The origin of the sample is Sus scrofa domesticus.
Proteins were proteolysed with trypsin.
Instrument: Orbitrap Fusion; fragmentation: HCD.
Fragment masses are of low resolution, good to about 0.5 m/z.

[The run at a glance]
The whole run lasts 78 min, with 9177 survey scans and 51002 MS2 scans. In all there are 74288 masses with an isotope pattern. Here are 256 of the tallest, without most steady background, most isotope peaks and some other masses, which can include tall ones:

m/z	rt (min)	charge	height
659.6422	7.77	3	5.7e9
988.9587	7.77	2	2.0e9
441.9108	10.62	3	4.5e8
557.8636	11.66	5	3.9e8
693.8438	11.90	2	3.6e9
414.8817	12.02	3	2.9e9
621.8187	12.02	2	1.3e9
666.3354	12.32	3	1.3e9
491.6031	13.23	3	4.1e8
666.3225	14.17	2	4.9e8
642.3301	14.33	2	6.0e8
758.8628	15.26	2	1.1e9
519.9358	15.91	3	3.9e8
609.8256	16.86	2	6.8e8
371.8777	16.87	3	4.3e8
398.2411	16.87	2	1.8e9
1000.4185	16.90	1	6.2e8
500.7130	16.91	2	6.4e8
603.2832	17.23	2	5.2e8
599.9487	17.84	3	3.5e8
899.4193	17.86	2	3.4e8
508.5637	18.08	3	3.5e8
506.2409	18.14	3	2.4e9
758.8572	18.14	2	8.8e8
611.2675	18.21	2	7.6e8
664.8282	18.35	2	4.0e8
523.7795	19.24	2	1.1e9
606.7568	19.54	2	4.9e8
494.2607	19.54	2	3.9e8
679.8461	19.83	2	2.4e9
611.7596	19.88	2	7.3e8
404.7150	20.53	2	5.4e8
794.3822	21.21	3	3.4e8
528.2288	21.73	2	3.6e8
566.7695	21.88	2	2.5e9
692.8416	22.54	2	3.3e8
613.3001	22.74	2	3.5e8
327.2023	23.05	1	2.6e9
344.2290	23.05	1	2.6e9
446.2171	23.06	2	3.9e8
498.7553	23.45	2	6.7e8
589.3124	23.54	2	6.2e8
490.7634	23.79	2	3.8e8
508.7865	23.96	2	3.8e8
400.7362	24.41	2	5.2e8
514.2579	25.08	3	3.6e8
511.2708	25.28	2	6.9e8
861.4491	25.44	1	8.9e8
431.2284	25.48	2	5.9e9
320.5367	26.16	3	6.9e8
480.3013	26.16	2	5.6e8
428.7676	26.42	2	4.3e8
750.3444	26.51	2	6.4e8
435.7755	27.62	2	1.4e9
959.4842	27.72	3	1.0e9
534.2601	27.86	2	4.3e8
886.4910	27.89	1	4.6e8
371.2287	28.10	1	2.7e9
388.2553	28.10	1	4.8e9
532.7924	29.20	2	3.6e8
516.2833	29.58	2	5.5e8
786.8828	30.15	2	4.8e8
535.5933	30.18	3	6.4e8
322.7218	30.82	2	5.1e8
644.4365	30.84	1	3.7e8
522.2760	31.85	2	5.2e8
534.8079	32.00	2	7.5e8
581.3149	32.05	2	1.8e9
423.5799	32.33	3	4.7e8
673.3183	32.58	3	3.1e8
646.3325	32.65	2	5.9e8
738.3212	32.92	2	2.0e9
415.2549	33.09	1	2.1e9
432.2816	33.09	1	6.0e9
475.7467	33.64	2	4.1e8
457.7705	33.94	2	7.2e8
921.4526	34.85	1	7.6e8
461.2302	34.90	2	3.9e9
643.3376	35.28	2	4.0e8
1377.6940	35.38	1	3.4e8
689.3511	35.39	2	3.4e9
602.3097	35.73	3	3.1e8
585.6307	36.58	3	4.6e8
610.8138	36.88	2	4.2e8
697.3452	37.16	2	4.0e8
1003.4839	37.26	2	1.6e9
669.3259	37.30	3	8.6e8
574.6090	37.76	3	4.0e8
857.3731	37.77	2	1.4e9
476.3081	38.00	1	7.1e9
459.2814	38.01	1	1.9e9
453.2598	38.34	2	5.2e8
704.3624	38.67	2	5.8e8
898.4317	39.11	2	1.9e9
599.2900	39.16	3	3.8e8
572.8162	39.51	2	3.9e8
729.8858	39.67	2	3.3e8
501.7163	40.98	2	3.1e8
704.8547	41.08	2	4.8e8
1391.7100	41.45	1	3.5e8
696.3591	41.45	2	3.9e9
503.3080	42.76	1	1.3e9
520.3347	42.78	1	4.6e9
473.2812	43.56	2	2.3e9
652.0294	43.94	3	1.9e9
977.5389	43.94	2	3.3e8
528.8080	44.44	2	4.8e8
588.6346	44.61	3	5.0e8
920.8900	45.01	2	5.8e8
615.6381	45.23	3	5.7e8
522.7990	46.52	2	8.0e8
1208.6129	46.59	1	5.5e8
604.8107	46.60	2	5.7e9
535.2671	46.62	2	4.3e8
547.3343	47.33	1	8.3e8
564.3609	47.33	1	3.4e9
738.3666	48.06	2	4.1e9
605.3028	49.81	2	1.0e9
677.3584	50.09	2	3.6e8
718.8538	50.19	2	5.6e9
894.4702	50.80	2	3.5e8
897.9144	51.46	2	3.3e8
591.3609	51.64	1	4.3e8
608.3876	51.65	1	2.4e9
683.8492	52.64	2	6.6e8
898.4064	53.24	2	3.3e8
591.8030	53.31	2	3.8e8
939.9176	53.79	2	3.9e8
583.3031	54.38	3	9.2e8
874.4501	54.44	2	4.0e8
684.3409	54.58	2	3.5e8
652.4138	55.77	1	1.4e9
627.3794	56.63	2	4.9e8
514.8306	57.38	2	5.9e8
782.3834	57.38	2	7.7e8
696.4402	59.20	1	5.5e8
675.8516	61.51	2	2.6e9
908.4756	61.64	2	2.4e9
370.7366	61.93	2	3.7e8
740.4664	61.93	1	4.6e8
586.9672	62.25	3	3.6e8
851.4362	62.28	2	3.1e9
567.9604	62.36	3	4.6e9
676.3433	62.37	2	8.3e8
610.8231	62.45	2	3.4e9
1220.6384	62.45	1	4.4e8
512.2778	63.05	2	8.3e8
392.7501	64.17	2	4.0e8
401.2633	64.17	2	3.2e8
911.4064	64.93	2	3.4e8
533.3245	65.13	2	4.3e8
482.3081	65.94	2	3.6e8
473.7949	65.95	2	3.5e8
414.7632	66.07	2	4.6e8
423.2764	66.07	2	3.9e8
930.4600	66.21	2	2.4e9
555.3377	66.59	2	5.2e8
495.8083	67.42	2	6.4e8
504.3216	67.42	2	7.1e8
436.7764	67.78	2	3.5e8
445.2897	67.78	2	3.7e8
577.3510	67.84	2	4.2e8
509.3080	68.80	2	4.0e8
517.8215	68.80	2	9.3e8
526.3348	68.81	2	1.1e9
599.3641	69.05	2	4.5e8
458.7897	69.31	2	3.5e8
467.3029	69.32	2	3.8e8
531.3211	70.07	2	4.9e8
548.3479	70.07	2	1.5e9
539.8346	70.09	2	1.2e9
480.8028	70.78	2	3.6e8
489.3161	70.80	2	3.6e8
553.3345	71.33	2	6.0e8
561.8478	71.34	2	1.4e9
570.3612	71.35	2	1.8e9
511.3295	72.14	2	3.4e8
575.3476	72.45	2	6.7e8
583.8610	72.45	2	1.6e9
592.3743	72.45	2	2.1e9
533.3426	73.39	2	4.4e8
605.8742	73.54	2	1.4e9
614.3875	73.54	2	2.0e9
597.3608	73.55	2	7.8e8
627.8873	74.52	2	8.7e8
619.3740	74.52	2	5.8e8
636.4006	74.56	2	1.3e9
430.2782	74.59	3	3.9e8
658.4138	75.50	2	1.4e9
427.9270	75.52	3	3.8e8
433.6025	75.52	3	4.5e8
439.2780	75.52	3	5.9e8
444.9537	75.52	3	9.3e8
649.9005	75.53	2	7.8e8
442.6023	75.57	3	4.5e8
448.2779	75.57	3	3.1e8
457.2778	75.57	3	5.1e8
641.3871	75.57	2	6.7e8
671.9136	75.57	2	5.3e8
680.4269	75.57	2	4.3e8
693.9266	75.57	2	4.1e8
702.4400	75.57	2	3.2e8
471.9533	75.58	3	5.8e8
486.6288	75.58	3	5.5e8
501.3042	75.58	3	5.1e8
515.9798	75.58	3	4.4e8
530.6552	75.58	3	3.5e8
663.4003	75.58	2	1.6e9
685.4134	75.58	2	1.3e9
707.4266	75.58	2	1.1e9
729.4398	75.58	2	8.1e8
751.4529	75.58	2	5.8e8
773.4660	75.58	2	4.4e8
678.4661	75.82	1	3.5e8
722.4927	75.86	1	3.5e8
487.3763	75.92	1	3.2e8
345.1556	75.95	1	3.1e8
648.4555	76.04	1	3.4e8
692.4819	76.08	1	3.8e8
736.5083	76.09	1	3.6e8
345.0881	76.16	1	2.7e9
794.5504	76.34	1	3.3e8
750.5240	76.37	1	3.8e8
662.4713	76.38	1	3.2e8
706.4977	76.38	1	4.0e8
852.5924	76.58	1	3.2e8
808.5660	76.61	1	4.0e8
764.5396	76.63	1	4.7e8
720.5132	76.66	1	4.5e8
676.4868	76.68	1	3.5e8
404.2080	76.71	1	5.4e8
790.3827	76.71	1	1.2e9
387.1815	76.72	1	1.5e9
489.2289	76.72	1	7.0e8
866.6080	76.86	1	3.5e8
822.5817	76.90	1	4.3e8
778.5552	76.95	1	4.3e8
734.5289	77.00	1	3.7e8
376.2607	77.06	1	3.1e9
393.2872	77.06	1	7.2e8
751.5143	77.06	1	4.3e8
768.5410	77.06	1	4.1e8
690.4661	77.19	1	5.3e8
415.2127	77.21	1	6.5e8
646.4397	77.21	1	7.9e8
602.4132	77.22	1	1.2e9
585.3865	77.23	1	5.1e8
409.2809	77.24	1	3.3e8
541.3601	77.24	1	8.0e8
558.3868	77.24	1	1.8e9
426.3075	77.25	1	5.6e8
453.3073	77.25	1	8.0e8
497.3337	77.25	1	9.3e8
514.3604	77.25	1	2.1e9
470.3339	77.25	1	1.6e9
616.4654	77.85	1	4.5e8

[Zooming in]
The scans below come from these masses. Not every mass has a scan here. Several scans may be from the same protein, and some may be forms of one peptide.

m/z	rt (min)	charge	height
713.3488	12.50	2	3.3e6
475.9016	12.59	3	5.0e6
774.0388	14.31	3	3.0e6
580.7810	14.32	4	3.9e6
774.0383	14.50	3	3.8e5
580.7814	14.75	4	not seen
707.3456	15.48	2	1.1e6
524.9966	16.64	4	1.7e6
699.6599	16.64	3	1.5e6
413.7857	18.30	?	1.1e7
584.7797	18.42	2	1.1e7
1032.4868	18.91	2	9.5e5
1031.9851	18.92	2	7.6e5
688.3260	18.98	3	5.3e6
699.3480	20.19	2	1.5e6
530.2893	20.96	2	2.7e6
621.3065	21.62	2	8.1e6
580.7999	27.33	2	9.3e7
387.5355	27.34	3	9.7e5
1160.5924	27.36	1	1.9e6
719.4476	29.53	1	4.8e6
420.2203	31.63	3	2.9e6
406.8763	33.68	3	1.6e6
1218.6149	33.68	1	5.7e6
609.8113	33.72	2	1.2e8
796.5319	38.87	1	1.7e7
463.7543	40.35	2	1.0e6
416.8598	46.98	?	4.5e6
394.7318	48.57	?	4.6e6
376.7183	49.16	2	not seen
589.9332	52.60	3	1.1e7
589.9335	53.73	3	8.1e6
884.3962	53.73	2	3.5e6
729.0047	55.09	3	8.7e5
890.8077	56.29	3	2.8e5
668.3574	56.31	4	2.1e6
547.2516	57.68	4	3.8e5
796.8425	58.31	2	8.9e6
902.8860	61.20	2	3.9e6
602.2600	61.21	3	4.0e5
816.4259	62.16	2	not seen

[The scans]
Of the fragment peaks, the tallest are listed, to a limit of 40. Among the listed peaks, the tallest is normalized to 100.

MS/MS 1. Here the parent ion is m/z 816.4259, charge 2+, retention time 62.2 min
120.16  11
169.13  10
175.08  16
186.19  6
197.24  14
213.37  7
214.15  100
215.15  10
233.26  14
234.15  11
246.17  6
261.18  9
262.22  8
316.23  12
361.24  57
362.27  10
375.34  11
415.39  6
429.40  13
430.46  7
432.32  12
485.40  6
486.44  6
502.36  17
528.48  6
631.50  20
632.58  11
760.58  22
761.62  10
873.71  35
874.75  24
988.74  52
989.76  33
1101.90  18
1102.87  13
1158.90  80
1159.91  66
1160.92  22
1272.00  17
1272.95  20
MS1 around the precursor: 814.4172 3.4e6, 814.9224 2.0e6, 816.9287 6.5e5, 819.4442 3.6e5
ID: VNFLGLN(deam)LEEQQAR
Match probability: 0.98
Assigned peaks: 175.08 y1 +R, 246.17 y2 +A, 502.36 y4 +QQ, 631.50 y5 +E, 760.58 y6 +E, 873.71 y7 +L, 988.74 y8 +N(deam), 1101.90 y9 +L, 1158.90 y10 +G, 1272.00 y11 +L, 214.15 b2 +VN, 361.24 b3 +F, 485.40 y4-17, 197.24 b2-17, 186.19 a2, 120.16 F immonium, 362.27 b3+i, 632.58 y5+i, 761.62 y6+i, 874.75 y7+i, 989.76 y8+i, 1102.87 y9+i, 1159.91 y10+i

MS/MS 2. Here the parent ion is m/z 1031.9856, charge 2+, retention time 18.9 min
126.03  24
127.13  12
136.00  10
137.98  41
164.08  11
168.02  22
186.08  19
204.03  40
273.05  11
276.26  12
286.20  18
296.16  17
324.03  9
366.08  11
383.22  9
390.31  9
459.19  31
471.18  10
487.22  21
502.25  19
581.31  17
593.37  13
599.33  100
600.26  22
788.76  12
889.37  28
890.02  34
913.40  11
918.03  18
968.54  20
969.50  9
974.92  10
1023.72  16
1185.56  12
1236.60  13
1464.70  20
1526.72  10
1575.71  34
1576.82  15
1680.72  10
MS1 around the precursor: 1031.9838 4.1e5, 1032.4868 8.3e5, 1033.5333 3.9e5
ID: DLGPPGPEDSGKGQEPPEEK
Match probability: 0.99
Assigned peaks: 276.26 y2 +EK, 502.25 y4 +PE, 599.33 y5 +P, 913.40 y8 +GQE, 1185.56 y11 +SGK, 593.37 y11^2, 1526.72 y14 +PED, 1680.72 y16 +PG, 889.37 y17^2 +P, 918.03 y18^2 +G, 286.20 b3 +DLG, 383.22 b4 +P, 1464.70 b15, 581.31 y5-18, 600.26 y5+i

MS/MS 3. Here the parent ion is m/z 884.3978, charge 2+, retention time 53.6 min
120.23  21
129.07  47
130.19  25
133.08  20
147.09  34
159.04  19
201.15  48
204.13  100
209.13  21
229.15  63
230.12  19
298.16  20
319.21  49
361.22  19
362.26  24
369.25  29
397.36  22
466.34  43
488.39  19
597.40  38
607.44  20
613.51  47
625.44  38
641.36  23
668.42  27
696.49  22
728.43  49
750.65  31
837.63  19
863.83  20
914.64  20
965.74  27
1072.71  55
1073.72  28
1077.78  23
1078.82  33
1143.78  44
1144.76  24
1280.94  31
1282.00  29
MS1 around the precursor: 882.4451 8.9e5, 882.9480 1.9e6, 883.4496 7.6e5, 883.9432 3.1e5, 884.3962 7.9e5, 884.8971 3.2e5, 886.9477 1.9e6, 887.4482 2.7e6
ID: EVVC(cam)HASAWDFFN(deam)GK
Match probability: 0.99
Assigned peaks: 147.09 y1 +K, 204.13 y2 +G, 319.21 y3 +N(deam), 466.34 y4 +F, 613.51 y5 +F, 728.43 y6 +D, 914.64 y7 +W, 1072.71 y9 +SA, 1143.78 y10 +A, 1280.94 y11 +H, 229.15 b2 +EV, 488.39 b4 +VC(cam), 625.44 b5 +H, 696.49 b6 +A, 129.07 y1-18, 607.44 b5-18, 201.15 a2, 597.40 a5, 668.42 a6, 120.23 F immonium, 159.04 W immonium, 1073.72 y9+i, 1144.76 y10+i, 1282.00 y11+i

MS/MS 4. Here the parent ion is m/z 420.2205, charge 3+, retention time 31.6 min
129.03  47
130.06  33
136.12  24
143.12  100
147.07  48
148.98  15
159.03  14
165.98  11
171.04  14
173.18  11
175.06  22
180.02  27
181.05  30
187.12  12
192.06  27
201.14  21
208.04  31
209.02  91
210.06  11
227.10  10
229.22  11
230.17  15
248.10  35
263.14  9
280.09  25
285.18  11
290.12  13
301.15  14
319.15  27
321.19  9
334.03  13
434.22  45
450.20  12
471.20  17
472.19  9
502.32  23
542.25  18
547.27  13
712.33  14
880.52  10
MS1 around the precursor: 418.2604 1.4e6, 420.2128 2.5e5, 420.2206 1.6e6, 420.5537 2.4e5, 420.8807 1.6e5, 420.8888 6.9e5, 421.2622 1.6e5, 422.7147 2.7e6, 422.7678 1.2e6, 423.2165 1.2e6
ID: GLAHAFDIDATK
Match probability: 0.99
Assigned peaks: 147.07 y1 +K, 248.10 y2 +T, 319.15 y3 +A, 434.22 y4 +D, 547.27 y5 +I, 880.52 y8 +AFD, 171.04 b2 +GL, 450.20 b5 +AHA, 712.33 b7 +FD, 471.20 b9^2 +ID, 129.03 y1-18, 230.17 y2-18, 301.15 y3-18, 290.12 b6-18^2, 143.12 a2

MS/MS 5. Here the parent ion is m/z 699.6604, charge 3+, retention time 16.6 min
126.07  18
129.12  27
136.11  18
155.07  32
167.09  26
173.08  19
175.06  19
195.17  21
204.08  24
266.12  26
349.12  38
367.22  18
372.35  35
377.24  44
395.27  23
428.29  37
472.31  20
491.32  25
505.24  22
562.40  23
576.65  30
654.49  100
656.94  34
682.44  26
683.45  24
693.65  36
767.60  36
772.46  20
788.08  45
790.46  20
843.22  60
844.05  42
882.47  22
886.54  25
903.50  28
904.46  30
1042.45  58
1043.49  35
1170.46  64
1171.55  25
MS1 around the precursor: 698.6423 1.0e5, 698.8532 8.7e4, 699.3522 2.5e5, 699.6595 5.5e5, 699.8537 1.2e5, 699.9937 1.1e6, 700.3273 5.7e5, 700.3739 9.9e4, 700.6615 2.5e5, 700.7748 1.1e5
ID: EAGHQGPLHQC(cam)DIYQSTR
Match probability: 0.99
Assigned peaks: 175.06 y1 +R, 491.32 y4 +QST, 767.60 y6 +IY, 882.47 y7 +D, 1042.45 y8 +C(cam), 1170.46 y9 +Q, 788.08 y13^2, 395.27 b4, 790.46 b8, 377.24 b4-18, 505.24 b5-18, 772.46 b8-18, 173.08 a2, 367.22 a4, 562.40 b6-18 or y14-18^3, 654.49 y5 or y10^2, 656.94 y17^3 or b12-18^2, 693.65 precursor-18^3, 136.11 Y immonium, 1043.49 y8+i, 1171.55 y9+i

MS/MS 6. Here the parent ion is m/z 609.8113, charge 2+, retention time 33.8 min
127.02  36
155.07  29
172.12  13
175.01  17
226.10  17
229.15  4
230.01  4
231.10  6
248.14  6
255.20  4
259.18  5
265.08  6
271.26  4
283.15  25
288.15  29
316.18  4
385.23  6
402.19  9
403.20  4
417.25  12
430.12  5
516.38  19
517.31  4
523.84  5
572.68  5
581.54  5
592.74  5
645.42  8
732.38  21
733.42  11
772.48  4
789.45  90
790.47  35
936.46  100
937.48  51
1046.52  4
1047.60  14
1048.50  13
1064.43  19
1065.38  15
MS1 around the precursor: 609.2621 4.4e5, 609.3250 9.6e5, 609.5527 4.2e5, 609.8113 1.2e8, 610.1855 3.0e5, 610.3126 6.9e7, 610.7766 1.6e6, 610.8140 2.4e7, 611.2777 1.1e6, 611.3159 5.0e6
ID: GPQFGSEVELR
Match probability: 0.99
Assigned peaks: 175.01 y1 +R, 288.15 y2 +L, 417.25 y3 +E, 516.38 y4 +V, 645.42 y5 +E, 732.38 y6 +S, 789.45 y7 +G, 936.46 y8 +F, 1064.43 y9 +Q, 581.54 y10^2 +P, 155.07 b2 +GP, 283.15 b3 +Q, 430.12 b4 +F, 271.26 y2-17, 772.48 y7-17, 1046.52 y9-18, 523.84 y9-18^2, 265.08 b3-18, 127.02 a2, 255.20 a3, 402.19 a4, 517.31 y4+i, 733.42 y6+i, 790.47 y7+i, 937.48 y8+i, 1065.38 y9+i

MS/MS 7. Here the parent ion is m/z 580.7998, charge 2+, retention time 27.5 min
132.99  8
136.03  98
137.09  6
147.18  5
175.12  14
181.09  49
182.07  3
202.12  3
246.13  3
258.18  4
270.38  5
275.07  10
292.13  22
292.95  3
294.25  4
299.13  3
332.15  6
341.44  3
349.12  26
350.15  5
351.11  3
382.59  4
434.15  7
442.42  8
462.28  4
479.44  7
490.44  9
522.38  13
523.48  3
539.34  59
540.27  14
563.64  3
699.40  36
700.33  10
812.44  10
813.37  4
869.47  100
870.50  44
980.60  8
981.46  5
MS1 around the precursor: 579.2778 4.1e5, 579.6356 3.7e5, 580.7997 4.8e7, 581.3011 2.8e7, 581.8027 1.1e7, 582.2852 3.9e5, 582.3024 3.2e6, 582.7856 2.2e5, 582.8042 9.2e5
ID: YQGLC(cam)PPVAR
Match probability: 0.99
Assigned peaks: 175.12 y1 +R, 246.13 y2 +A, 442.42 y4 +PV, 539.34 y5 +P, 270.38 y5^2, 699.40 y6 +C(cam), 812.44 y7 +L, 869.47 y8 +G, 292.13 b2 +YQ, 349.12 b3 +G, 462.28 b4 +L, 522.38 y5-17, 275.07 b2-17, 332.15 b3-17, 434.15 a4, 523.48 y5-17+i, 540.27 y5+i, 700.33 y6+i, 813.37 y7+i, 870.50 y8+i

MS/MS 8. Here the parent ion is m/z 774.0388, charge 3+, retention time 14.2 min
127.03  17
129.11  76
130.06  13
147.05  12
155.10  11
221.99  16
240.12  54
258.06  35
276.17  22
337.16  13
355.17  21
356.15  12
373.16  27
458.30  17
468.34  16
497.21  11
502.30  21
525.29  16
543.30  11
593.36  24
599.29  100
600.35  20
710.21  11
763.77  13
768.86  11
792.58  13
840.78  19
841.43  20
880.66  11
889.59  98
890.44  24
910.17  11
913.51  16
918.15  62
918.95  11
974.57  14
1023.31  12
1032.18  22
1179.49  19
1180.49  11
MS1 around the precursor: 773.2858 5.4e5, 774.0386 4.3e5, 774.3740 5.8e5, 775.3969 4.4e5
Compared with scan 2, this peptide measures about 257.14 Da heavier. The peaks in common include scan 2's y2, y4, y5, y8, y17^2 and y18^2. Moved by the same mass: that scan's b3 to 543.30 (b5 here).
ID: EKDLGPPGPEDSGKGQEPPEEK
Match probability: 0.99
Assigned peaks: 147.05 y1 +K, 276.17 y2 +E, 502.30 y4 +PE, 599.29 y5 +P, 913.51 y8 +GQE, 763.77 y14^2, 792.58 y15^2 +G, 840.78 y16^2 +P, 889.59 y17^2 +P, 918.15 y18^2 +G, 974.57 y19^2 +L, 1032.18 y20^2 +D, 258.06 b2 +EK, 373.16 b3 +D, 543.30 b5 +LG, 910.17 b18^2, 129.11 y1-18, 880.66 y17-18^2, 240.12 b2-18, 355.17 b3-18, 468.34 b4-18, 525.29 b5-18, 458.30 a4, 593.36 y11^2 or y17^3, 600.35 y5+i

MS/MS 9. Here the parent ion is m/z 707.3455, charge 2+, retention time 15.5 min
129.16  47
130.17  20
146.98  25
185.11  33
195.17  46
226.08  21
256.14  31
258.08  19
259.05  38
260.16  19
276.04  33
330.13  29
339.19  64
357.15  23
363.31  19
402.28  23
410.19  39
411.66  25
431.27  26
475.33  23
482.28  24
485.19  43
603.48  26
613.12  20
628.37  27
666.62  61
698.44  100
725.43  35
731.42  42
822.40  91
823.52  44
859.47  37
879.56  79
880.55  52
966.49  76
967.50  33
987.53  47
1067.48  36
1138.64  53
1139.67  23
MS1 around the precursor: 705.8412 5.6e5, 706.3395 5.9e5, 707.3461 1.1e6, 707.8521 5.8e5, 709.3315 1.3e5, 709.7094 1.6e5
ID: QM(ox)ATSGPPPEGGLR
Match probability: 0.99
Assigned peaks: 402.28 y4, 628.37 y6 +PE, 725.43 y7 +P, 363.31 y7^2, 822.40 y8 +P, 411.66 y8^2, 879.56 y9 +G, 966.49 y10 +S, 1067.48 y11 +T, 1138.64 y12 +A, 276.04 b2 +QM(ox), 258.08 b2-18, 259.05 b2-17, 330.13 b3-17, 431.27 b4-17 or y9-18^2, 698.44 precursor-18^2, 823.52 y8+i, 880.55 y9+i, 967.50 y10+i, 1139.67 y12+i

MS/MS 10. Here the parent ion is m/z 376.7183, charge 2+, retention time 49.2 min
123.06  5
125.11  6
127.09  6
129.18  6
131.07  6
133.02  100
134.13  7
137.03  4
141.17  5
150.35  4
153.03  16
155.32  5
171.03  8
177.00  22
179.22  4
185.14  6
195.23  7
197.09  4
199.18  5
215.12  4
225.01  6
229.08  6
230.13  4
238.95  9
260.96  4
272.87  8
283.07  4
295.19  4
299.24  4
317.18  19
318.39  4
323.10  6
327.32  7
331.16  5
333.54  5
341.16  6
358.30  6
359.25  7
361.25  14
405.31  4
ID: no peptide assigned

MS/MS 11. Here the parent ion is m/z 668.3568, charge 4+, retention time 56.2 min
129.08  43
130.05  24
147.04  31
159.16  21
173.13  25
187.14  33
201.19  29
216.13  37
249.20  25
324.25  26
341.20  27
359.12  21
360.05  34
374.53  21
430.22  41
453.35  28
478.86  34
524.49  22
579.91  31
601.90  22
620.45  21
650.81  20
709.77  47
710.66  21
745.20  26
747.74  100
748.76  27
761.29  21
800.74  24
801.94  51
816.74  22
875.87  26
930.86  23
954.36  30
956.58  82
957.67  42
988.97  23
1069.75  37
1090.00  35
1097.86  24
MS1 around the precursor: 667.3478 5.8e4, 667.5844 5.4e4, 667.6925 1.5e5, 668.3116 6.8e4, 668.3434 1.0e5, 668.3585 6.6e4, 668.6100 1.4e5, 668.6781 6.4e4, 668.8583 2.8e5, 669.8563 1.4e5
ID: HWEASTEDLLASQITLQPIRPHK
Match probability: 0.99
Assigned peaks: 147.04 y1 +K, 650.81 y5, 747.74 y6 +P, 374.53 y6^2, 875.87 y7 +Q, 988.97 y8 +L, 1090.00 y9 +T, 709.77 y12^2 +SQI, 745.20 y13^2 +A, 801.94 y14^2 +L, 324.25 b2 +HW, 453.35 b3 +E, 524.49 b4 +A, 956.58 b8, 478.86 b8^2, 1069.75 b9 +L, 159.16 W immonium, 748.76 y6+i, 957.67 b8+i

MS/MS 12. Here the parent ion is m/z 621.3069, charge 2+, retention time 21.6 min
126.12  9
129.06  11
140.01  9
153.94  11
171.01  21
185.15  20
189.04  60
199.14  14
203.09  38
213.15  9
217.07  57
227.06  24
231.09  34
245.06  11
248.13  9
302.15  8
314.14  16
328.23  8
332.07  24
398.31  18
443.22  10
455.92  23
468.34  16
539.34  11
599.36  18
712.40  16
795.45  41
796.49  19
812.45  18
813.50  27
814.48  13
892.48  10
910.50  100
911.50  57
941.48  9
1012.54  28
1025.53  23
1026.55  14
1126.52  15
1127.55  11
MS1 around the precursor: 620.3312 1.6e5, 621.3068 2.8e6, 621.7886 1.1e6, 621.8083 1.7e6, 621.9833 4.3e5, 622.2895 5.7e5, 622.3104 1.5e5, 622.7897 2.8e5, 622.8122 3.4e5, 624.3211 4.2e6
ID: SEDPTLRPTEP
Match probability: 0.99
Assigned peaks: 245.06 y2 +EP, 443.22 y4 +PT, 599.36 y5 +R, 712.40 y6 +L, 813.50 y7 +T, 910.50 y8 +P, 455.92 y8^2, 1025.53 y9 +D, 217.07 b2 +SE, 332.07 b3 +D, 1126.52 b10, 227.06 y2-18, 328.23 y3-18, 795.45 y7-18, 892.48 y8-18, 199.14 b2-18, 314.14 b3-18, 189.04 a2, 796.49 y7-18+i, 814.48 y7+i, 911.50 y8+i, 1026.55 y9+i, 1127.55 b10+i

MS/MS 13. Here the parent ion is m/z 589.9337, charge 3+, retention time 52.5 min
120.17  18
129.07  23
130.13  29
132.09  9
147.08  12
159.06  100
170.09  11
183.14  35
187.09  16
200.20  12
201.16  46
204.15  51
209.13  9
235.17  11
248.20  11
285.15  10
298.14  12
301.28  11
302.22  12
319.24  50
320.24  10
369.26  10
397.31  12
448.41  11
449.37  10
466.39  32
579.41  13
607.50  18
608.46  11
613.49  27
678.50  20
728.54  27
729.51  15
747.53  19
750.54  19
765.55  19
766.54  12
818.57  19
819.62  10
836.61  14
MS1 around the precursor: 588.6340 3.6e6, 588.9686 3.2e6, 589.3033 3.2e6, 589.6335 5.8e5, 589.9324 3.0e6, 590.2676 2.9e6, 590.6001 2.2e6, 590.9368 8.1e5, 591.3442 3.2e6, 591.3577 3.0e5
The same neutral mass as scan 3, in a different charge state. Shared peaks include that scan's y1, y2, y3, y4, y5 and y6.
ID: EVVC(cam)HASAWDFFN(deam)GK
Match probability: 0.98
Assigned peaks: 147.08 y1 +K, 204.15 y2 +G, 319.24 y3 +N(deam), 466.39 y4 +F, 613.49 y5 +F, 728.54 y6 +D, 130.13 y1-17, 301.28 y3-18, 302.22 y3-17, 448.41 y4-18, 607.50 b5-18, 678.50 b6-18, 201.16 a2, 120.17 F immonium, 159.06 W immonium, 729.51 y6+i

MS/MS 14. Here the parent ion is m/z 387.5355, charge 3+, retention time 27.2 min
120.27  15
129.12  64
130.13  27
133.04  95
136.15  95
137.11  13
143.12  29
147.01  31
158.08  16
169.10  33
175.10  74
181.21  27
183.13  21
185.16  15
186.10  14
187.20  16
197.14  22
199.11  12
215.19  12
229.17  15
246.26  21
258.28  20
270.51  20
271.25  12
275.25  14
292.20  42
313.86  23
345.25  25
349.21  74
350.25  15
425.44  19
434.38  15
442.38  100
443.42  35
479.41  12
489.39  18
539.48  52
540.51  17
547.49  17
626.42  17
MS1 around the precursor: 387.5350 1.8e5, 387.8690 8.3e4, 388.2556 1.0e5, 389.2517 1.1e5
Same neutral mass as scan 7, at another charge and at about the same time. Recurring here: that scan's b2, b3, y1, y2, y4, y5 and y5^2.
ID: YQGLC(cam)PPVAR
Match probability: 0.99
Assigned peaks: 175.10 y1 +R, 246.26 y2 +A, 345.25 y3 +V, 442.38 y4 +P, 539.48 y5 +P, 270.51 y5^2, 292.20 b2 +YQ, 349.21 b3 +G, 229.17 y2-17, 136.15 Y immonium, 443.42 y4+i, 540.51 y5+i

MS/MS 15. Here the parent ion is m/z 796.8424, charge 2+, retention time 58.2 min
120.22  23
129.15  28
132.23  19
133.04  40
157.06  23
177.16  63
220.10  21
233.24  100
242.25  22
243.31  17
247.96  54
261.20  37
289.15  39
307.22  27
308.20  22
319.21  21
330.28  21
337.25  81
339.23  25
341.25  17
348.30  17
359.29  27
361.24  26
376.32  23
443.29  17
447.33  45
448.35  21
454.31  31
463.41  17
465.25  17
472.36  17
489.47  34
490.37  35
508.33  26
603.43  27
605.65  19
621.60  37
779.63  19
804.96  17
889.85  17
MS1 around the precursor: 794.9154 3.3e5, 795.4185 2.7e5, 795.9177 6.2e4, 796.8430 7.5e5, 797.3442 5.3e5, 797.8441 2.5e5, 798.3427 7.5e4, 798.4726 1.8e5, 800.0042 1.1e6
ID: LFSSADFC(cam)SLQC(cam)SA
Match probability: 0.90
Assigned peaks: 177.16 y2 +SA, 337.25 y3 +C(cam), 465.25 y4 +Q, 261.20 b2 +LF, 348.30 b3 +S, 621.60 b6 +SAD, 319.21 y3-18, 330.28 b3-18, 603.43 b6-18, 233.24 a2, 120.22 F immonium

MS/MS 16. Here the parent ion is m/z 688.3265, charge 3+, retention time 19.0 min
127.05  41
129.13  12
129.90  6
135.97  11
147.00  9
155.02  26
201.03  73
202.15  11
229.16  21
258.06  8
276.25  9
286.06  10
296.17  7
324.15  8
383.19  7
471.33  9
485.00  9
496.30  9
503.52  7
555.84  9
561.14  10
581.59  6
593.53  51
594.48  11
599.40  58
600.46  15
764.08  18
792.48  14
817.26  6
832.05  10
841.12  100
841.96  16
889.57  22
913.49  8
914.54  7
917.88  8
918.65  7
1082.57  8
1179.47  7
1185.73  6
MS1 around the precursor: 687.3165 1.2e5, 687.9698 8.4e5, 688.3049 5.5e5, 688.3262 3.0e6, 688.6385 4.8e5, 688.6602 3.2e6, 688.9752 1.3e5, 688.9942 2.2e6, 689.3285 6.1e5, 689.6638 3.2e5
The same neutral mass as scan 2, at another charge and at about the same time. The peaks in common include that scan's b3, b4, y2, y5, y8, y11, y17^2 and y18^2.
ID: DLGPPGPEDSGKGQEPPEEK
Match probability: 0.99
Assigned peaks: 147.00 y1 +K, 276.25 y2 +E, 599.40 y5 +PPE, 913.49 y8 +GQE, 1185.73 y11 +SGK, 764.08 y14^2 +PED, 792.48 y15^2 +G, 841.12 y16^2 +P, 561.14 y16^3, 889.57 y17^2 +P, 917.88 y18^2 +G, 229.16 b2 +DL, 286.06 b3 +G, 383.19 b4 +P, 129.13 y1-18, 832.05 y16-18^2, 201.03 a2, 593.53 y11^2 or y17^3, 600.46 y5+i

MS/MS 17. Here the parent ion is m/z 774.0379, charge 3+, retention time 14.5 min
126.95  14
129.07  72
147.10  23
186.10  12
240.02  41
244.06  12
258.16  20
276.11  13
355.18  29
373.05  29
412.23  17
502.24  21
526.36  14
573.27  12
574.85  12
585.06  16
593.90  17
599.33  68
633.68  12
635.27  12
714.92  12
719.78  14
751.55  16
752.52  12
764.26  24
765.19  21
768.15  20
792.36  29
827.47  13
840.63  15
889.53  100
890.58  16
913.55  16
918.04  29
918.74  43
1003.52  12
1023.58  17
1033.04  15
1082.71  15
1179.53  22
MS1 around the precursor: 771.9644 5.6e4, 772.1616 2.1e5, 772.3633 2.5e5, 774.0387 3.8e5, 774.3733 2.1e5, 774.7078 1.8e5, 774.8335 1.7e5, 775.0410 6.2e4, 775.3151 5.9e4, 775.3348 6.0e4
The same precursor as scan 8 and at about the same time. Shared peaks include scan 8's y2, y4, y5, y8, y14^2, y15^2, y17^2 and y18^2.
ID: EKDLGPPGPEDSGKGQEPPEEK
Match probability: 0.99
Assigned peaks: 147.10 y1 +K, 276.11 y2 +E, 502.24 y4 +PE, 599.33 y5 +P, 913.55 y8 +GQE, 764.26 y14^2, 792.36 y15^2 +G, 889.53 y17^2 +PP, 918.04 y18^2 +G, 258.16 b2 +EK, 373.05 b3 +D, 574.85 b17^3, 129.07 y1-18, 355.18 b3-18, 1003.52 b10-17, 768.15 precursor-18^3

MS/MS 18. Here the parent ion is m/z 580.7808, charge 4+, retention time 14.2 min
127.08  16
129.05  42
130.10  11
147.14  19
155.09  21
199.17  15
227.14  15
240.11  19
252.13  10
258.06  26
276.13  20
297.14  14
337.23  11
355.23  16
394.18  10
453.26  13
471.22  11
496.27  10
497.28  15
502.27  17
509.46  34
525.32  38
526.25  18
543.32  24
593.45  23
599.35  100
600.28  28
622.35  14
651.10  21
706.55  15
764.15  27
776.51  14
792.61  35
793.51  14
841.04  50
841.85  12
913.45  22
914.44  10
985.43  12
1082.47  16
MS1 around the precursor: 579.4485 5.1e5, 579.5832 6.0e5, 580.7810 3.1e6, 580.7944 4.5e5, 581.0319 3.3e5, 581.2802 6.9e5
The same neutral mass as scan 8, at another charge and at about the same time. The peaks in common include scan 8's y1, y2, y4, y5, y8, y14^2, y15^2 and y16^2.
ID: EKDLGPPGPEDSGKGQEPPEEK
Match probability: 0.99
Assigned peaks: 147.14 y1 +K, 276.13 y2 +E, 502.27 y4 +PE, 599.35 y5 +P, 913.45 y8 +GQE, 651.10 y12^2, 764.15 y14^2 +PE, 792.61 y15^2 +G, 841.04 y16^2 +P, 543.32 b5, 129.05 y1-18, 706.55 y13-18^2, 240.11 b2-18, 355.23 b3-18, 525.32 b5-18, 622.35 b6-18, 776.51 b8-18, 593.45 y11^2 or y17^3, 600.28 y5+i, 914.44 y8+i

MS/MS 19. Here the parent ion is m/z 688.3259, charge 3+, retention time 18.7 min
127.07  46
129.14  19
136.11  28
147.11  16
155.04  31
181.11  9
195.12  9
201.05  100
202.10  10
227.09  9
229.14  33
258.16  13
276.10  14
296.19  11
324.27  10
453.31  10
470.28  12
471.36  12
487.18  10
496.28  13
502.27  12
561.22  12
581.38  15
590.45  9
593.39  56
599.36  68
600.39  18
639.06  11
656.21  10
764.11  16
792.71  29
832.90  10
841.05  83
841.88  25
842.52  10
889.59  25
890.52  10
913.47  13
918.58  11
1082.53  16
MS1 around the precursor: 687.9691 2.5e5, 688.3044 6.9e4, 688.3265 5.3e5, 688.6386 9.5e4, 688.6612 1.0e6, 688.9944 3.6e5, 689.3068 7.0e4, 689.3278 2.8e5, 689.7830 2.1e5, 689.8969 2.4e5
Same neutral mass as scan 2, in a different charge state and at about the same time. Recurring here: scan 2's y2, y4, y5, y8, y11^2 and y17^2.
ID: DLGPPGPEDSGKGQEPPEEK
Match probability: 0.99
Assigned peaks: 147.11 y1 +K, 276.10 y2 +E, 502.27 y4 +PE, 599.36 y5 +P, 913.47 y8 +GQE, 593.39 y11^2 +SGK, 764.11 y14^2 +PED, 792.71 y15^2 +G, 841.05 y16^2 +P, 561.22 y16^3, 889.59 y17^2 +P, 229.14 b2 +DL, 129.14 y1-18, 581.38 y5-18, 201.05 a2, 258.16 a3 or y2-18, 600.39 y5+i

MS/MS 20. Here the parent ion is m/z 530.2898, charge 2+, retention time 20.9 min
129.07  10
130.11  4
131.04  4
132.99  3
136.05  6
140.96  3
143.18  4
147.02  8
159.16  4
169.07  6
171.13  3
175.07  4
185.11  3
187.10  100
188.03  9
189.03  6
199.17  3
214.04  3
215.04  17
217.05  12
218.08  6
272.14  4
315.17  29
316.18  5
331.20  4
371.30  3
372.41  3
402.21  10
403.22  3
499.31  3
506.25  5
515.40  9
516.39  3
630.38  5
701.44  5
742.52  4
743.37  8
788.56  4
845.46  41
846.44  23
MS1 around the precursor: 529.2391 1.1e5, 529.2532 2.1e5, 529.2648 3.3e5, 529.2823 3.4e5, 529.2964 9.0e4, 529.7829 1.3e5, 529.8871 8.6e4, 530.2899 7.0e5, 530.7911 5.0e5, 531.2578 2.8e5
ID: TLGSAN(deam)LSPAK
Match probability: 0.95
Assigned peaks: 147.02 y1 +K, 315.17 y3 +PA, 402.21 y4 +S, 515.40 y5 +L, 701.44 y7 +AN(deam), 788.56 y8 +S, 845.46 y9 +G, 215.04 b2 +TL, 272.14 b3 +G, 129.07 y1-18, 187.10 a2, 331.20 a4, 403.22 y4+i, 516.39 y5+i, 846.44 y9+i

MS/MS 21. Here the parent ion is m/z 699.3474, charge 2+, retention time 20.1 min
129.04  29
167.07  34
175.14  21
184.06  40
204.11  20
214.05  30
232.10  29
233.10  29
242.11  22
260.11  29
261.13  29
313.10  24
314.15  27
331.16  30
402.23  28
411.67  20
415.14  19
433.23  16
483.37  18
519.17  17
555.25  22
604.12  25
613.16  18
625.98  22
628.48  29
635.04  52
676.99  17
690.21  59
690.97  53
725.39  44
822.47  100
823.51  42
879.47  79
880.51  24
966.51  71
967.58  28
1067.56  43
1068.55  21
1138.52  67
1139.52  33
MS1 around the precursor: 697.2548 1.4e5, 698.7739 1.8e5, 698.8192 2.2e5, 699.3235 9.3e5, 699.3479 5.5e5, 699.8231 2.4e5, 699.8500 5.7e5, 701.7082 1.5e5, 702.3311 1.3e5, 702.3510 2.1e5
Relative to scan 9, the neutral mass is about 16.00 Da lighter. Shared peaks include scan 9's y6, y7, y8, y8^2, y9, y10, y11 and y12. Moved by the same mass: scan 9's b2 to 260.11.
ID: QMATSGPPPEGGLR
Match probability: 0.99
Assigned peaks: 175.14 y1 +R, 402.23 y4 +GGL, 628.48 y6 +PE, 725.39 y7 +P, 822.47 y8 +P, 411.67 y8^2, 879.47 y9 +G, 966.51 y10 +S, 1067.56 y11 +T, 1138.52 y12 +A, 260.11 b2 +QM, 331.16 b3 +A, 519.17 b5 +TS, 242.11 b2-18, 313.10 b3-18, 314.15 b3-17, 415.14 b4-17, 232.10 a2, 690.21 precursor-18^2, 823.51 y8+i, 880.51 y9+i, 967.58 y10+i, 1068.55 y11+i, 1139.52 y12+i

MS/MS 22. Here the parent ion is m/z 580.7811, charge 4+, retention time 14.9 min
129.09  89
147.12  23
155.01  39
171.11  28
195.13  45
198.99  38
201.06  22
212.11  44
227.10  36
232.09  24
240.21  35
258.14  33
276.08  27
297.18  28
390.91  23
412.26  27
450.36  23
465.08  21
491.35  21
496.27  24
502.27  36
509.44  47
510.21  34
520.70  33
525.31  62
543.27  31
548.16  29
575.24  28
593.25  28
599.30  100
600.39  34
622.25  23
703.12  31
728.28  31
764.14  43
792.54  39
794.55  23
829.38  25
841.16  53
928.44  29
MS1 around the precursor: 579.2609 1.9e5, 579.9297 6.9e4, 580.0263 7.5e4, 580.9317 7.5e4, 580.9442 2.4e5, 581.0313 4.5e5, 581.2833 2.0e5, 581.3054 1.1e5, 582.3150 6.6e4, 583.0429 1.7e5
The same neutral mass as scan 8, at another charge. The peaks in common include scan 8's b5, y1, y2, y4, y5, y14^2, y15^2 and y16^2.
ID: EKDLGPPGPEDSGKGQEPPEEK
Match probability: 0.99
Assigned peaks: 147.12 y1 +K, 276.08 y2 +E, 502.27 y4 +PE, 599.30 y5 +P, 728.28 y6 +E, 593.25 y11^2, 764.14 y14^2 +PED, 792.54 y15^2 +G, 841.16 y16^2 +P, 258.14 b2 +EK, 543.27 b5 +DLG, 129.09 y1-18, 525.31 b5-18, 622.25 b6-18, 600.39 y5+i

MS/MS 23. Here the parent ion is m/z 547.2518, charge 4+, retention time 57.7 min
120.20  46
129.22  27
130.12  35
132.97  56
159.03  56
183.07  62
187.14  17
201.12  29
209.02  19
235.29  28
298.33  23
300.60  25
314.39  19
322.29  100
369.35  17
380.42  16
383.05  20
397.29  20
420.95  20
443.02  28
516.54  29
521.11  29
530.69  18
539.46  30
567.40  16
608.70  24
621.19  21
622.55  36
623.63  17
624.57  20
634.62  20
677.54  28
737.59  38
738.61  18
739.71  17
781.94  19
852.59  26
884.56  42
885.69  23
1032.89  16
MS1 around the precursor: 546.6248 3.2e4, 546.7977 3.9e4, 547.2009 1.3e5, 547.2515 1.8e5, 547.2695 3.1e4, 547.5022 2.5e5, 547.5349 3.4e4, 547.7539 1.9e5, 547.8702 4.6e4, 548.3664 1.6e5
Relative to scan 3, this peptide measures about 418.20 Da heavier. Moved by the same mass: scan 3's y2 to 622.55 (y5 here), y3 to 737.59 (y6 here), y4 to 884.56 (y7 here).
ID: EVVC(cam)HASAWDFFN(deam)GKDFR
Match probability: 0.75
Assigned peaks: 322.29 y2 +FR, 622.55 y5 +GKD, 737.59 y6 +N(deam), 369.35 y6^2, 884.56 y7 +F, 443.02 y7^2, 516.54 y8^2 +F, 383.05 y9^3 +D, 567.40 y14^3, 521.11 b9^2, 201.12 a2, 120.20 F immonium, 159.03 W immonium, 623.63 y5+i, 738.61 y6+i, 885.69 y7+i

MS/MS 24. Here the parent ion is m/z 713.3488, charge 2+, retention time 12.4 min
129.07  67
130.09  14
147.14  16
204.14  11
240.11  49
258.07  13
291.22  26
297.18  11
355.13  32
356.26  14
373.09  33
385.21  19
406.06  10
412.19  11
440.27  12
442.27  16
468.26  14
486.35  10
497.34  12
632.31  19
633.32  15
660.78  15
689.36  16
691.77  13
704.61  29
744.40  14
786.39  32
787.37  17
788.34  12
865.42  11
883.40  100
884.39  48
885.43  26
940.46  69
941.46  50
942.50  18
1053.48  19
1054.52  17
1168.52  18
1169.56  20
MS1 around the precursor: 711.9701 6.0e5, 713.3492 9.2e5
Against scan 17, this peptide measures about 894.41 Da lighter. Shared peaks include that scan's b2, b3 and y1. Moved by the same mass, divided by the ion's charge: scan 17's y17^2 to 442.27 (y9^2 here).
ID: EKDLGPPGPEDSGK
Match probability: 0.99
Assigned peaks: 147.14 y1 +K, 204.14 y2 +G, 291.22 y3 +S, 632.31 y6 +PED, 689.36 y7 +G, 786.39 y8 +P, 883.40 y9 +P, 442.27 y9^2, 940.46 y10 +G, 1053.48 y11 +L, 1168.52 y12 +D, 258.07 b2 +EK, 373.09 b3 +D, 486.35 b4 +L, 129.07 y1-18, 865.42 y9-18, 240.11 b2-18, 355.13 b3-18, 468.26 b4-18, 704.61 precursor-18^2, 787.37 y8+i, 884.39 y9+i, 941.46 y10+i

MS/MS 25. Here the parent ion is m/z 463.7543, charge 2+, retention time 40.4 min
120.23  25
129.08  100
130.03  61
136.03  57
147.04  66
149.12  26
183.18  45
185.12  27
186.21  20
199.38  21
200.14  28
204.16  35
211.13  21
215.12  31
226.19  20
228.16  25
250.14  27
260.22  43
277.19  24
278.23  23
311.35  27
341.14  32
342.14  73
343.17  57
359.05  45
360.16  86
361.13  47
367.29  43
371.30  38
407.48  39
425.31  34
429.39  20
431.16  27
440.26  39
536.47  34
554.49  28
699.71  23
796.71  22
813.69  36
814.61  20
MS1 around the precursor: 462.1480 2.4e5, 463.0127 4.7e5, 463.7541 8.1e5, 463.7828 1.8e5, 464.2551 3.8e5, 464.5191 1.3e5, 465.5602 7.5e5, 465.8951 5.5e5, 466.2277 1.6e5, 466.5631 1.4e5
ID: EFYNLLK
Match probability: 0.75
Other contenders: AETAFFLK - 0.10
Assigned peaks, taking the likeliest candidate: 147.04 y1 +K, 260.22 y2 +L, 277.19 b2 +EF, 440.26 b3 +Y, 554.49 b4 +N, 129.08 y1-18, 120.23 F immonium, 136.03 Y immonium

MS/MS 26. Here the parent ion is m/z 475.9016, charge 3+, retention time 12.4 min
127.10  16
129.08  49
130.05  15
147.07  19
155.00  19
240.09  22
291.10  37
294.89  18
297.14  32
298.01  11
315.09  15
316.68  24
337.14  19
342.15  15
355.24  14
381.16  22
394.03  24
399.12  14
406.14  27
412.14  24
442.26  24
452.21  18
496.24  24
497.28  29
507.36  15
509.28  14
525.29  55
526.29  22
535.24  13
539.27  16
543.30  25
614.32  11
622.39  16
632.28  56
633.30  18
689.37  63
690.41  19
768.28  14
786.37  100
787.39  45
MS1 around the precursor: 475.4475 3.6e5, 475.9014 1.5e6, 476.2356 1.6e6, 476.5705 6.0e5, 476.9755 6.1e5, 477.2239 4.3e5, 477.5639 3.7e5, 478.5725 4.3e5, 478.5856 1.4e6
The same neutral mass as scan 24, at another charge and at about the same time. Recurring here: that scan's y1, y3, y6, y7, y8 and y9^2.
ID: EKDLGPPGPEDSGK
Match probability: 0.99
Assigned peaks: 147.07 y1 +K, 291.10 y3 +SG, 406.14 y4 +D, 535.24 y5 +E, 632.28 y6 +P, 316.68 y6^2, 689.37 y7 +G, 786.37 y8 +P, 394.03 y8^2, 442.26 y9^2 +P, 543.30 b5, 129.08 y1-18, 240.09 b2-18, 355.24 b3-18, 525.29 b5-18, 622.39 b6-18, 633.30 y6+i, 690.41 y7+i, 787.39 y8+i

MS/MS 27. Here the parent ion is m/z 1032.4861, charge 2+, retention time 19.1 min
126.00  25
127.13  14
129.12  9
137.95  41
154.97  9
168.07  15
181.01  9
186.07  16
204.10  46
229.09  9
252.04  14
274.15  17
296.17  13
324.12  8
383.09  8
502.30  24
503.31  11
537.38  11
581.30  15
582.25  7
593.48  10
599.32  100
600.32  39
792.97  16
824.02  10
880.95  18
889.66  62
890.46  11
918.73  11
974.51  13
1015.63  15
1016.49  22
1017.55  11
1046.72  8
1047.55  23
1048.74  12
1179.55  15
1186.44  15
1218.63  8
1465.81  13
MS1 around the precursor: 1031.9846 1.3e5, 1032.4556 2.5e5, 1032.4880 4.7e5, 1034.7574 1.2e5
ID: DLGPPGPEDSGKGQEPPEEK selected as M+1
Match probability: 0.85
Assigned peaks: 502.30 y4, 599.32 y5 +P, 593.48 y11^2, 889.66 y17^2, 974.51 y19^2 +LG, 229.09 b2 +DL, 383.09 b4 +GP, 537.38 b6 +PG, 129.12 y1-18, 581.30 y5-18, 1179.55 a13, 600.32 y5+i

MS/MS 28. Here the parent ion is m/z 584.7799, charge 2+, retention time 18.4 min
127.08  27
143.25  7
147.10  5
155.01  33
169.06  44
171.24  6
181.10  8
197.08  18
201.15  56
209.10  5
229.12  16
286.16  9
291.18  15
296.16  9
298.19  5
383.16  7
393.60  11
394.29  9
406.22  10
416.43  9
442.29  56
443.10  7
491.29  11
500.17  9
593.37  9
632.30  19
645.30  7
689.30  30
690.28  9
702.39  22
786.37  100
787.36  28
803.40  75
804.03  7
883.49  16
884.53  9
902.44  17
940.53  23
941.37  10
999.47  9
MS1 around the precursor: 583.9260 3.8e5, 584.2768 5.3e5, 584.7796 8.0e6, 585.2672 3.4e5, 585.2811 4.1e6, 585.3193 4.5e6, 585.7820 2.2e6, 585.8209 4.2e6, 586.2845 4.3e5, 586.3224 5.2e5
Relative to scan 26, the neutral mass is about 257.14 Da lighter. The peaks in common include that scan's y1, y3, y4, y6, y7, y8, y8^2 and y9^2. Shifted by that mass: scan 26's b5 to 286.16 (b3 here).
ID: DLGPPGPEDSGK
Match probability: 0.99
Assigned peaks: 147.10 y1 +K, 291.18 y3 +SG, 406.22 y4 +D, 632.30 y6 +PE, 689.30 y7 +G, 786.37 y8 +P, 393.60 y8^2, 883.49 y9 +P, 442.29 y9^2, 940.53 y10 +G, 229.12 b2 +DL, 286.16 b3 +G, 383.16 b4 +P, 201.15 a2, 690.28 y7+i, 787.36 y8+i, 884.53 y9+i, 941.37 y10+i

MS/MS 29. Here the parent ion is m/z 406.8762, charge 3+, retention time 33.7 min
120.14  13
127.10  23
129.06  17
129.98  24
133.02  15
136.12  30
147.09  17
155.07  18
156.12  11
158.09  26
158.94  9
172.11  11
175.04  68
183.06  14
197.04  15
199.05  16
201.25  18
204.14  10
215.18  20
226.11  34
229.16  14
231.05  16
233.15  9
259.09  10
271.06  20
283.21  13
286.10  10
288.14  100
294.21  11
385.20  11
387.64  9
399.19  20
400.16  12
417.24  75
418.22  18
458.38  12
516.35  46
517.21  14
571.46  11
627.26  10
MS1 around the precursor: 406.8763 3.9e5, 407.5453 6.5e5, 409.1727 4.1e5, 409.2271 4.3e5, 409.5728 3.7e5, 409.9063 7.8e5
The same neutral mass as scan 6, in a different charge state and at about the same time. Shared peaks include that scan's b2, b3, y1, y2, y3 and y4.
ID: GPQFGSEVELR
Match probability: 0.99
Assigned peaks: 175.04 y1 +R, 288.14 y2 +L, 417.24 y3 +E, 516.35 y4 +V, 155.07 b2 +GP, 283.21 b3 +Q, 158.09 y1-17, 399.19 y3-18, 127.10 a2, 120.14 F immonium, 418.22 y3+i, 517.21 y4+i

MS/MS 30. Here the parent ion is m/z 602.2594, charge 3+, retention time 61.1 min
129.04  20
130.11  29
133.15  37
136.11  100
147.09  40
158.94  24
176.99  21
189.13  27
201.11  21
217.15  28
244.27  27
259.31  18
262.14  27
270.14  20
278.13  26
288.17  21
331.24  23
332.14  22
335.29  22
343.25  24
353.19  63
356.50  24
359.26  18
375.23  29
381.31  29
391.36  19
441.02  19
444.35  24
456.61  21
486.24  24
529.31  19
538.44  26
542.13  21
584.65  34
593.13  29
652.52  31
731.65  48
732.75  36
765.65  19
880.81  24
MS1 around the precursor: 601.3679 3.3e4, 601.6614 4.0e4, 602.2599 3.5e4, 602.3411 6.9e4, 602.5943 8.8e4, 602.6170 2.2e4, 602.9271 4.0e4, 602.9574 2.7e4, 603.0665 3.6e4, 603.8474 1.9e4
ID: SEDDGYEEDINFLMK
Match probability: 0.99
Assigned peaks: 147.09 y1 +K, 278.13 y2 +M, 391.36 y3 +L, 538.44 y4 +F, 652.52 y5 +N, 765.65 y6 +I, 441.02 y7^2 +D, 217.15 b2 +SE, 130.11 y1-17, 486.24 b5-18, 189.13 a2, 136.11 Y immonium

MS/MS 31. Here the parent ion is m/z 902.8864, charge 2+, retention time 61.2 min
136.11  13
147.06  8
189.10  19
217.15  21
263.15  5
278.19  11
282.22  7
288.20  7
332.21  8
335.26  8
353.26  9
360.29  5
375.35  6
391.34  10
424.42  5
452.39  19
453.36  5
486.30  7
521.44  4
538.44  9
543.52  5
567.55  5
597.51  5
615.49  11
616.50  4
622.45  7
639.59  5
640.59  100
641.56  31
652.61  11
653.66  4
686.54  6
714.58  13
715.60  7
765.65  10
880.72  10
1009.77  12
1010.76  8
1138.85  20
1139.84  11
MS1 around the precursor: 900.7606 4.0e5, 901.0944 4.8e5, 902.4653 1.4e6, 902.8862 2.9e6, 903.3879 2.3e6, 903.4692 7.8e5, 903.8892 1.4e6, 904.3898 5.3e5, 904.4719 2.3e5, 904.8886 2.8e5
Same neutral mass as scan 30, in a different charge state and at about the same time. Recurring here: scan 30's b2, y1, y2, y3, y4, y5 and y6.
ID: SEDDGYEEDINFLMK
Match probability: 0.99
Assigned peaks: 147.06 y1 +K, 278.19 y2 +M, 391.34 y3 +L, 538.44 y4 +F, 652.61 y5 +N, 765.65 y6 +I, 880.72 y7 +D, 1009.77 y8 +E, 1138.85 y9 +E, 217.15 b2 +SE, 332.21 b3 +D, 521.44 y4-17, 486.30 b5-18, 189.10 a2, 136.11 Y immonium, 653.66 y5+i, 1010.76 y8+i, 1139.84 y9+i

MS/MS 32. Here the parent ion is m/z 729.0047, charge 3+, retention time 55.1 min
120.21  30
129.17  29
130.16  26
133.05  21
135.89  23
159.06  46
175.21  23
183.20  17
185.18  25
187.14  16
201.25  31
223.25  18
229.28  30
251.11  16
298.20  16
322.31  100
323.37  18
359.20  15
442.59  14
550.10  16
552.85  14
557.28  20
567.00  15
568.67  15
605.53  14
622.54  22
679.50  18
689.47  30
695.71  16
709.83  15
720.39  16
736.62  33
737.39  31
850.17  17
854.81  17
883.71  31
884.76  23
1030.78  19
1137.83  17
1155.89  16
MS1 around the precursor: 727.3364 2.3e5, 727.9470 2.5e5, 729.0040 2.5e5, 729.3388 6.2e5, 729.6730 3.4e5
Compared with scan 3, the neutral mass is about 417.21 Da heavier. The peaks in common include scan 3's b2. Moved by the same mass: that scan's y3 to 736.62 (y6 here), y4 to 883.71 (y7 here), y5 to 1030.78 (y8 here).
ID: EVVC(cam)HASAWDFFNGKDFR
Match probability: 0.90
Assigned peaks: 175.21 y1 +R, 322.31 y2 +F, 622.54 y5 +GKD, 736.62 y6 +N, 883.71 y7 +F, 442.59 y7^2, 1030.78 y8 +F, 567.00 y14^3, 229.28 b2 +EV, 854.81 b8, 1155.89 b10 +WD, 605.53 y5-17, 201.25 a2, 120.21 F immonium, 159.06 W immonium

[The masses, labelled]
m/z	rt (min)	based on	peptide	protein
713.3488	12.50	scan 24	EKDLGPPGPEDSGK	SLC52A3
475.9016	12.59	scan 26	EKDLGPPGPEDSGK	SLC52A3
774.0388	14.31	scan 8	EKDLGPPGPEDSGKGQEPPEEK	SLC52A3
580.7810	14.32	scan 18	EKDLGPPGPEDSGKGQEPPEEK	SLC52A3
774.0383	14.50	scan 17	EKDLGPPGPEDSGKGQEPPEEK	SLC52A3
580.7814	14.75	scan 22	EKDLGPPGPEDSGKGQEPPEEK	SLC52A3
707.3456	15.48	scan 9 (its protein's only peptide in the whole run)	QM(ox)ATSGPPPEGGLR	SVIP (rests on one peptide)
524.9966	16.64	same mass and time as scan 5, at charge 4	EAGHQGPLHQC(cam)DIYQSTR	ACE
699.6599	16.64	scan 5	EAGHQGPLHQC(cam)DIYQSTR	ACE
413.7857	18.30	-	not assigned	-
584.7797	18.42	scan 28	DLGPPGPEDSGK	SLC52A3
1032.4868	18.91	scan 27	DLGPPGPEDSGKGQEPPEEK selected as M+1	SLC52A3
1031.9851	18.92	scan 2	DLGPPGPEDSGKGQEPPEEK	SLC52A3
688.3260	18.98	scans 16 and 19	DLGPPGPEDSGKGQEPPEEK	SLC52A3
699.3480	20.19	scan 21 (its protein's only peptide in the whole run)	QMATSGPPPEGGLR	SVIP (rests on one peptide)
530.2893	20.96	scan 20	TLGSAN(deam)LSPAK	ACE
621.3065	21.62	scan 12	SEDPTLRPTEP	RHCG
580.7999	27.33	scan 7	YQGLC(cam)PPVAR	ACE
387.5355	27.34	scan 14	YQGLC(cam)PPVAR	ACE
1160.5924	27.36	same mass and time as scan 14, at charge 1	YQGLC(cam)PPVAR	ACE
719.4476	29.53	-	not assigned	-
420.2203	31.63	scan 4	GLAHAFDIDATK	RHCG
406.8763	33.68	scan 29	GPQFGSEVELR	ACE
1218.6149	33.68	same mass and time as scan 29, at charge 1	GPQFGSEVELR	ACE
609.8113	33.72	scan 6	GPQFGSEVELR	ACE
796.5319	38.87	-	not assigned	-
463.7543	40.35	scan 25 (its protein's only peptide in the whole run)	EFYNLLK (uncertain)	WEE2, if the peptide is right (rests on one peptide)
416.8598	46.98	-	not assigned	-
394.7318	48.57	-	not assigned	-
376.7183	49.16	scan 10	not assigned	-
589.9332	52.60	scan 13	EVVC(cam)HASAWDFFN(deam)GK	ACE
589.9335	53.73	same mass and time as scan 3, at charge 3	EVVC(cam)HASAWDFFN(deam)GK	ACE
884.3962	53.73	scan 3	EVVC(cam)HASAWDFFN(deam)GK	ACE
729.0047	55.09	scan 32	EVVC(cam)HASAWDFFNGKDFR	ACE
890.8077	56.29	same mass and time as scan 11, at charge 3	HWEASTEDLLASQITLQPIRPHK	SLC52A3
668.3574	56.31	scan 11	HWEASTEDLLASQITLQPIRPHK	SLC52A3
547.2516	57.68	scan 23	EVVC(cam)HASAWDFFN(deam)GKDFR (uncertain)	ACE, if the peptide is right
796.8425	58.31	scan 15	LFSSADFC(cam)SLQC(cam)SA	SLC52A3
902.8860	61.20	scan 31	SEDDGYEEDINFLMK	ACE
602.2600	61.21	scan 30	SEDDGYEEDINFLMK	ACE
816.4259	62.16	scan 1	VNFLGLN(deam)LEEQQAR	ACE

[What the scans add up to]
- Scans 1, 3, 5, 6, 7, 13, 14, 20, 29, 30, 31 and 32: 8 peptides of Angiotensin-converting enzyme (ACE, F1RRW5). These scans cover residues 130-140, 550-567, 957-974, 1043-1057, 1100-1109, 1246-1259 and 1297-1307 of its 1309 residues. Scan 23 may belong here too.
- Scans 2, 8, 11, 15, 16, 17, 18, 19, 22, 24, 26, 27 and 28: 6 peptides of Riboflavin transporter (SLC52A3, A0A8D2CBJ5). These scans cover residues 247-291 and 456-469 of its 469 residues.
- Scans 4 and 12: 2 peptides of Ammonium transporter Rh type C (RHCG, Q19KI0). These scans cover residues 372-383 and 450-460 of its 460 residues.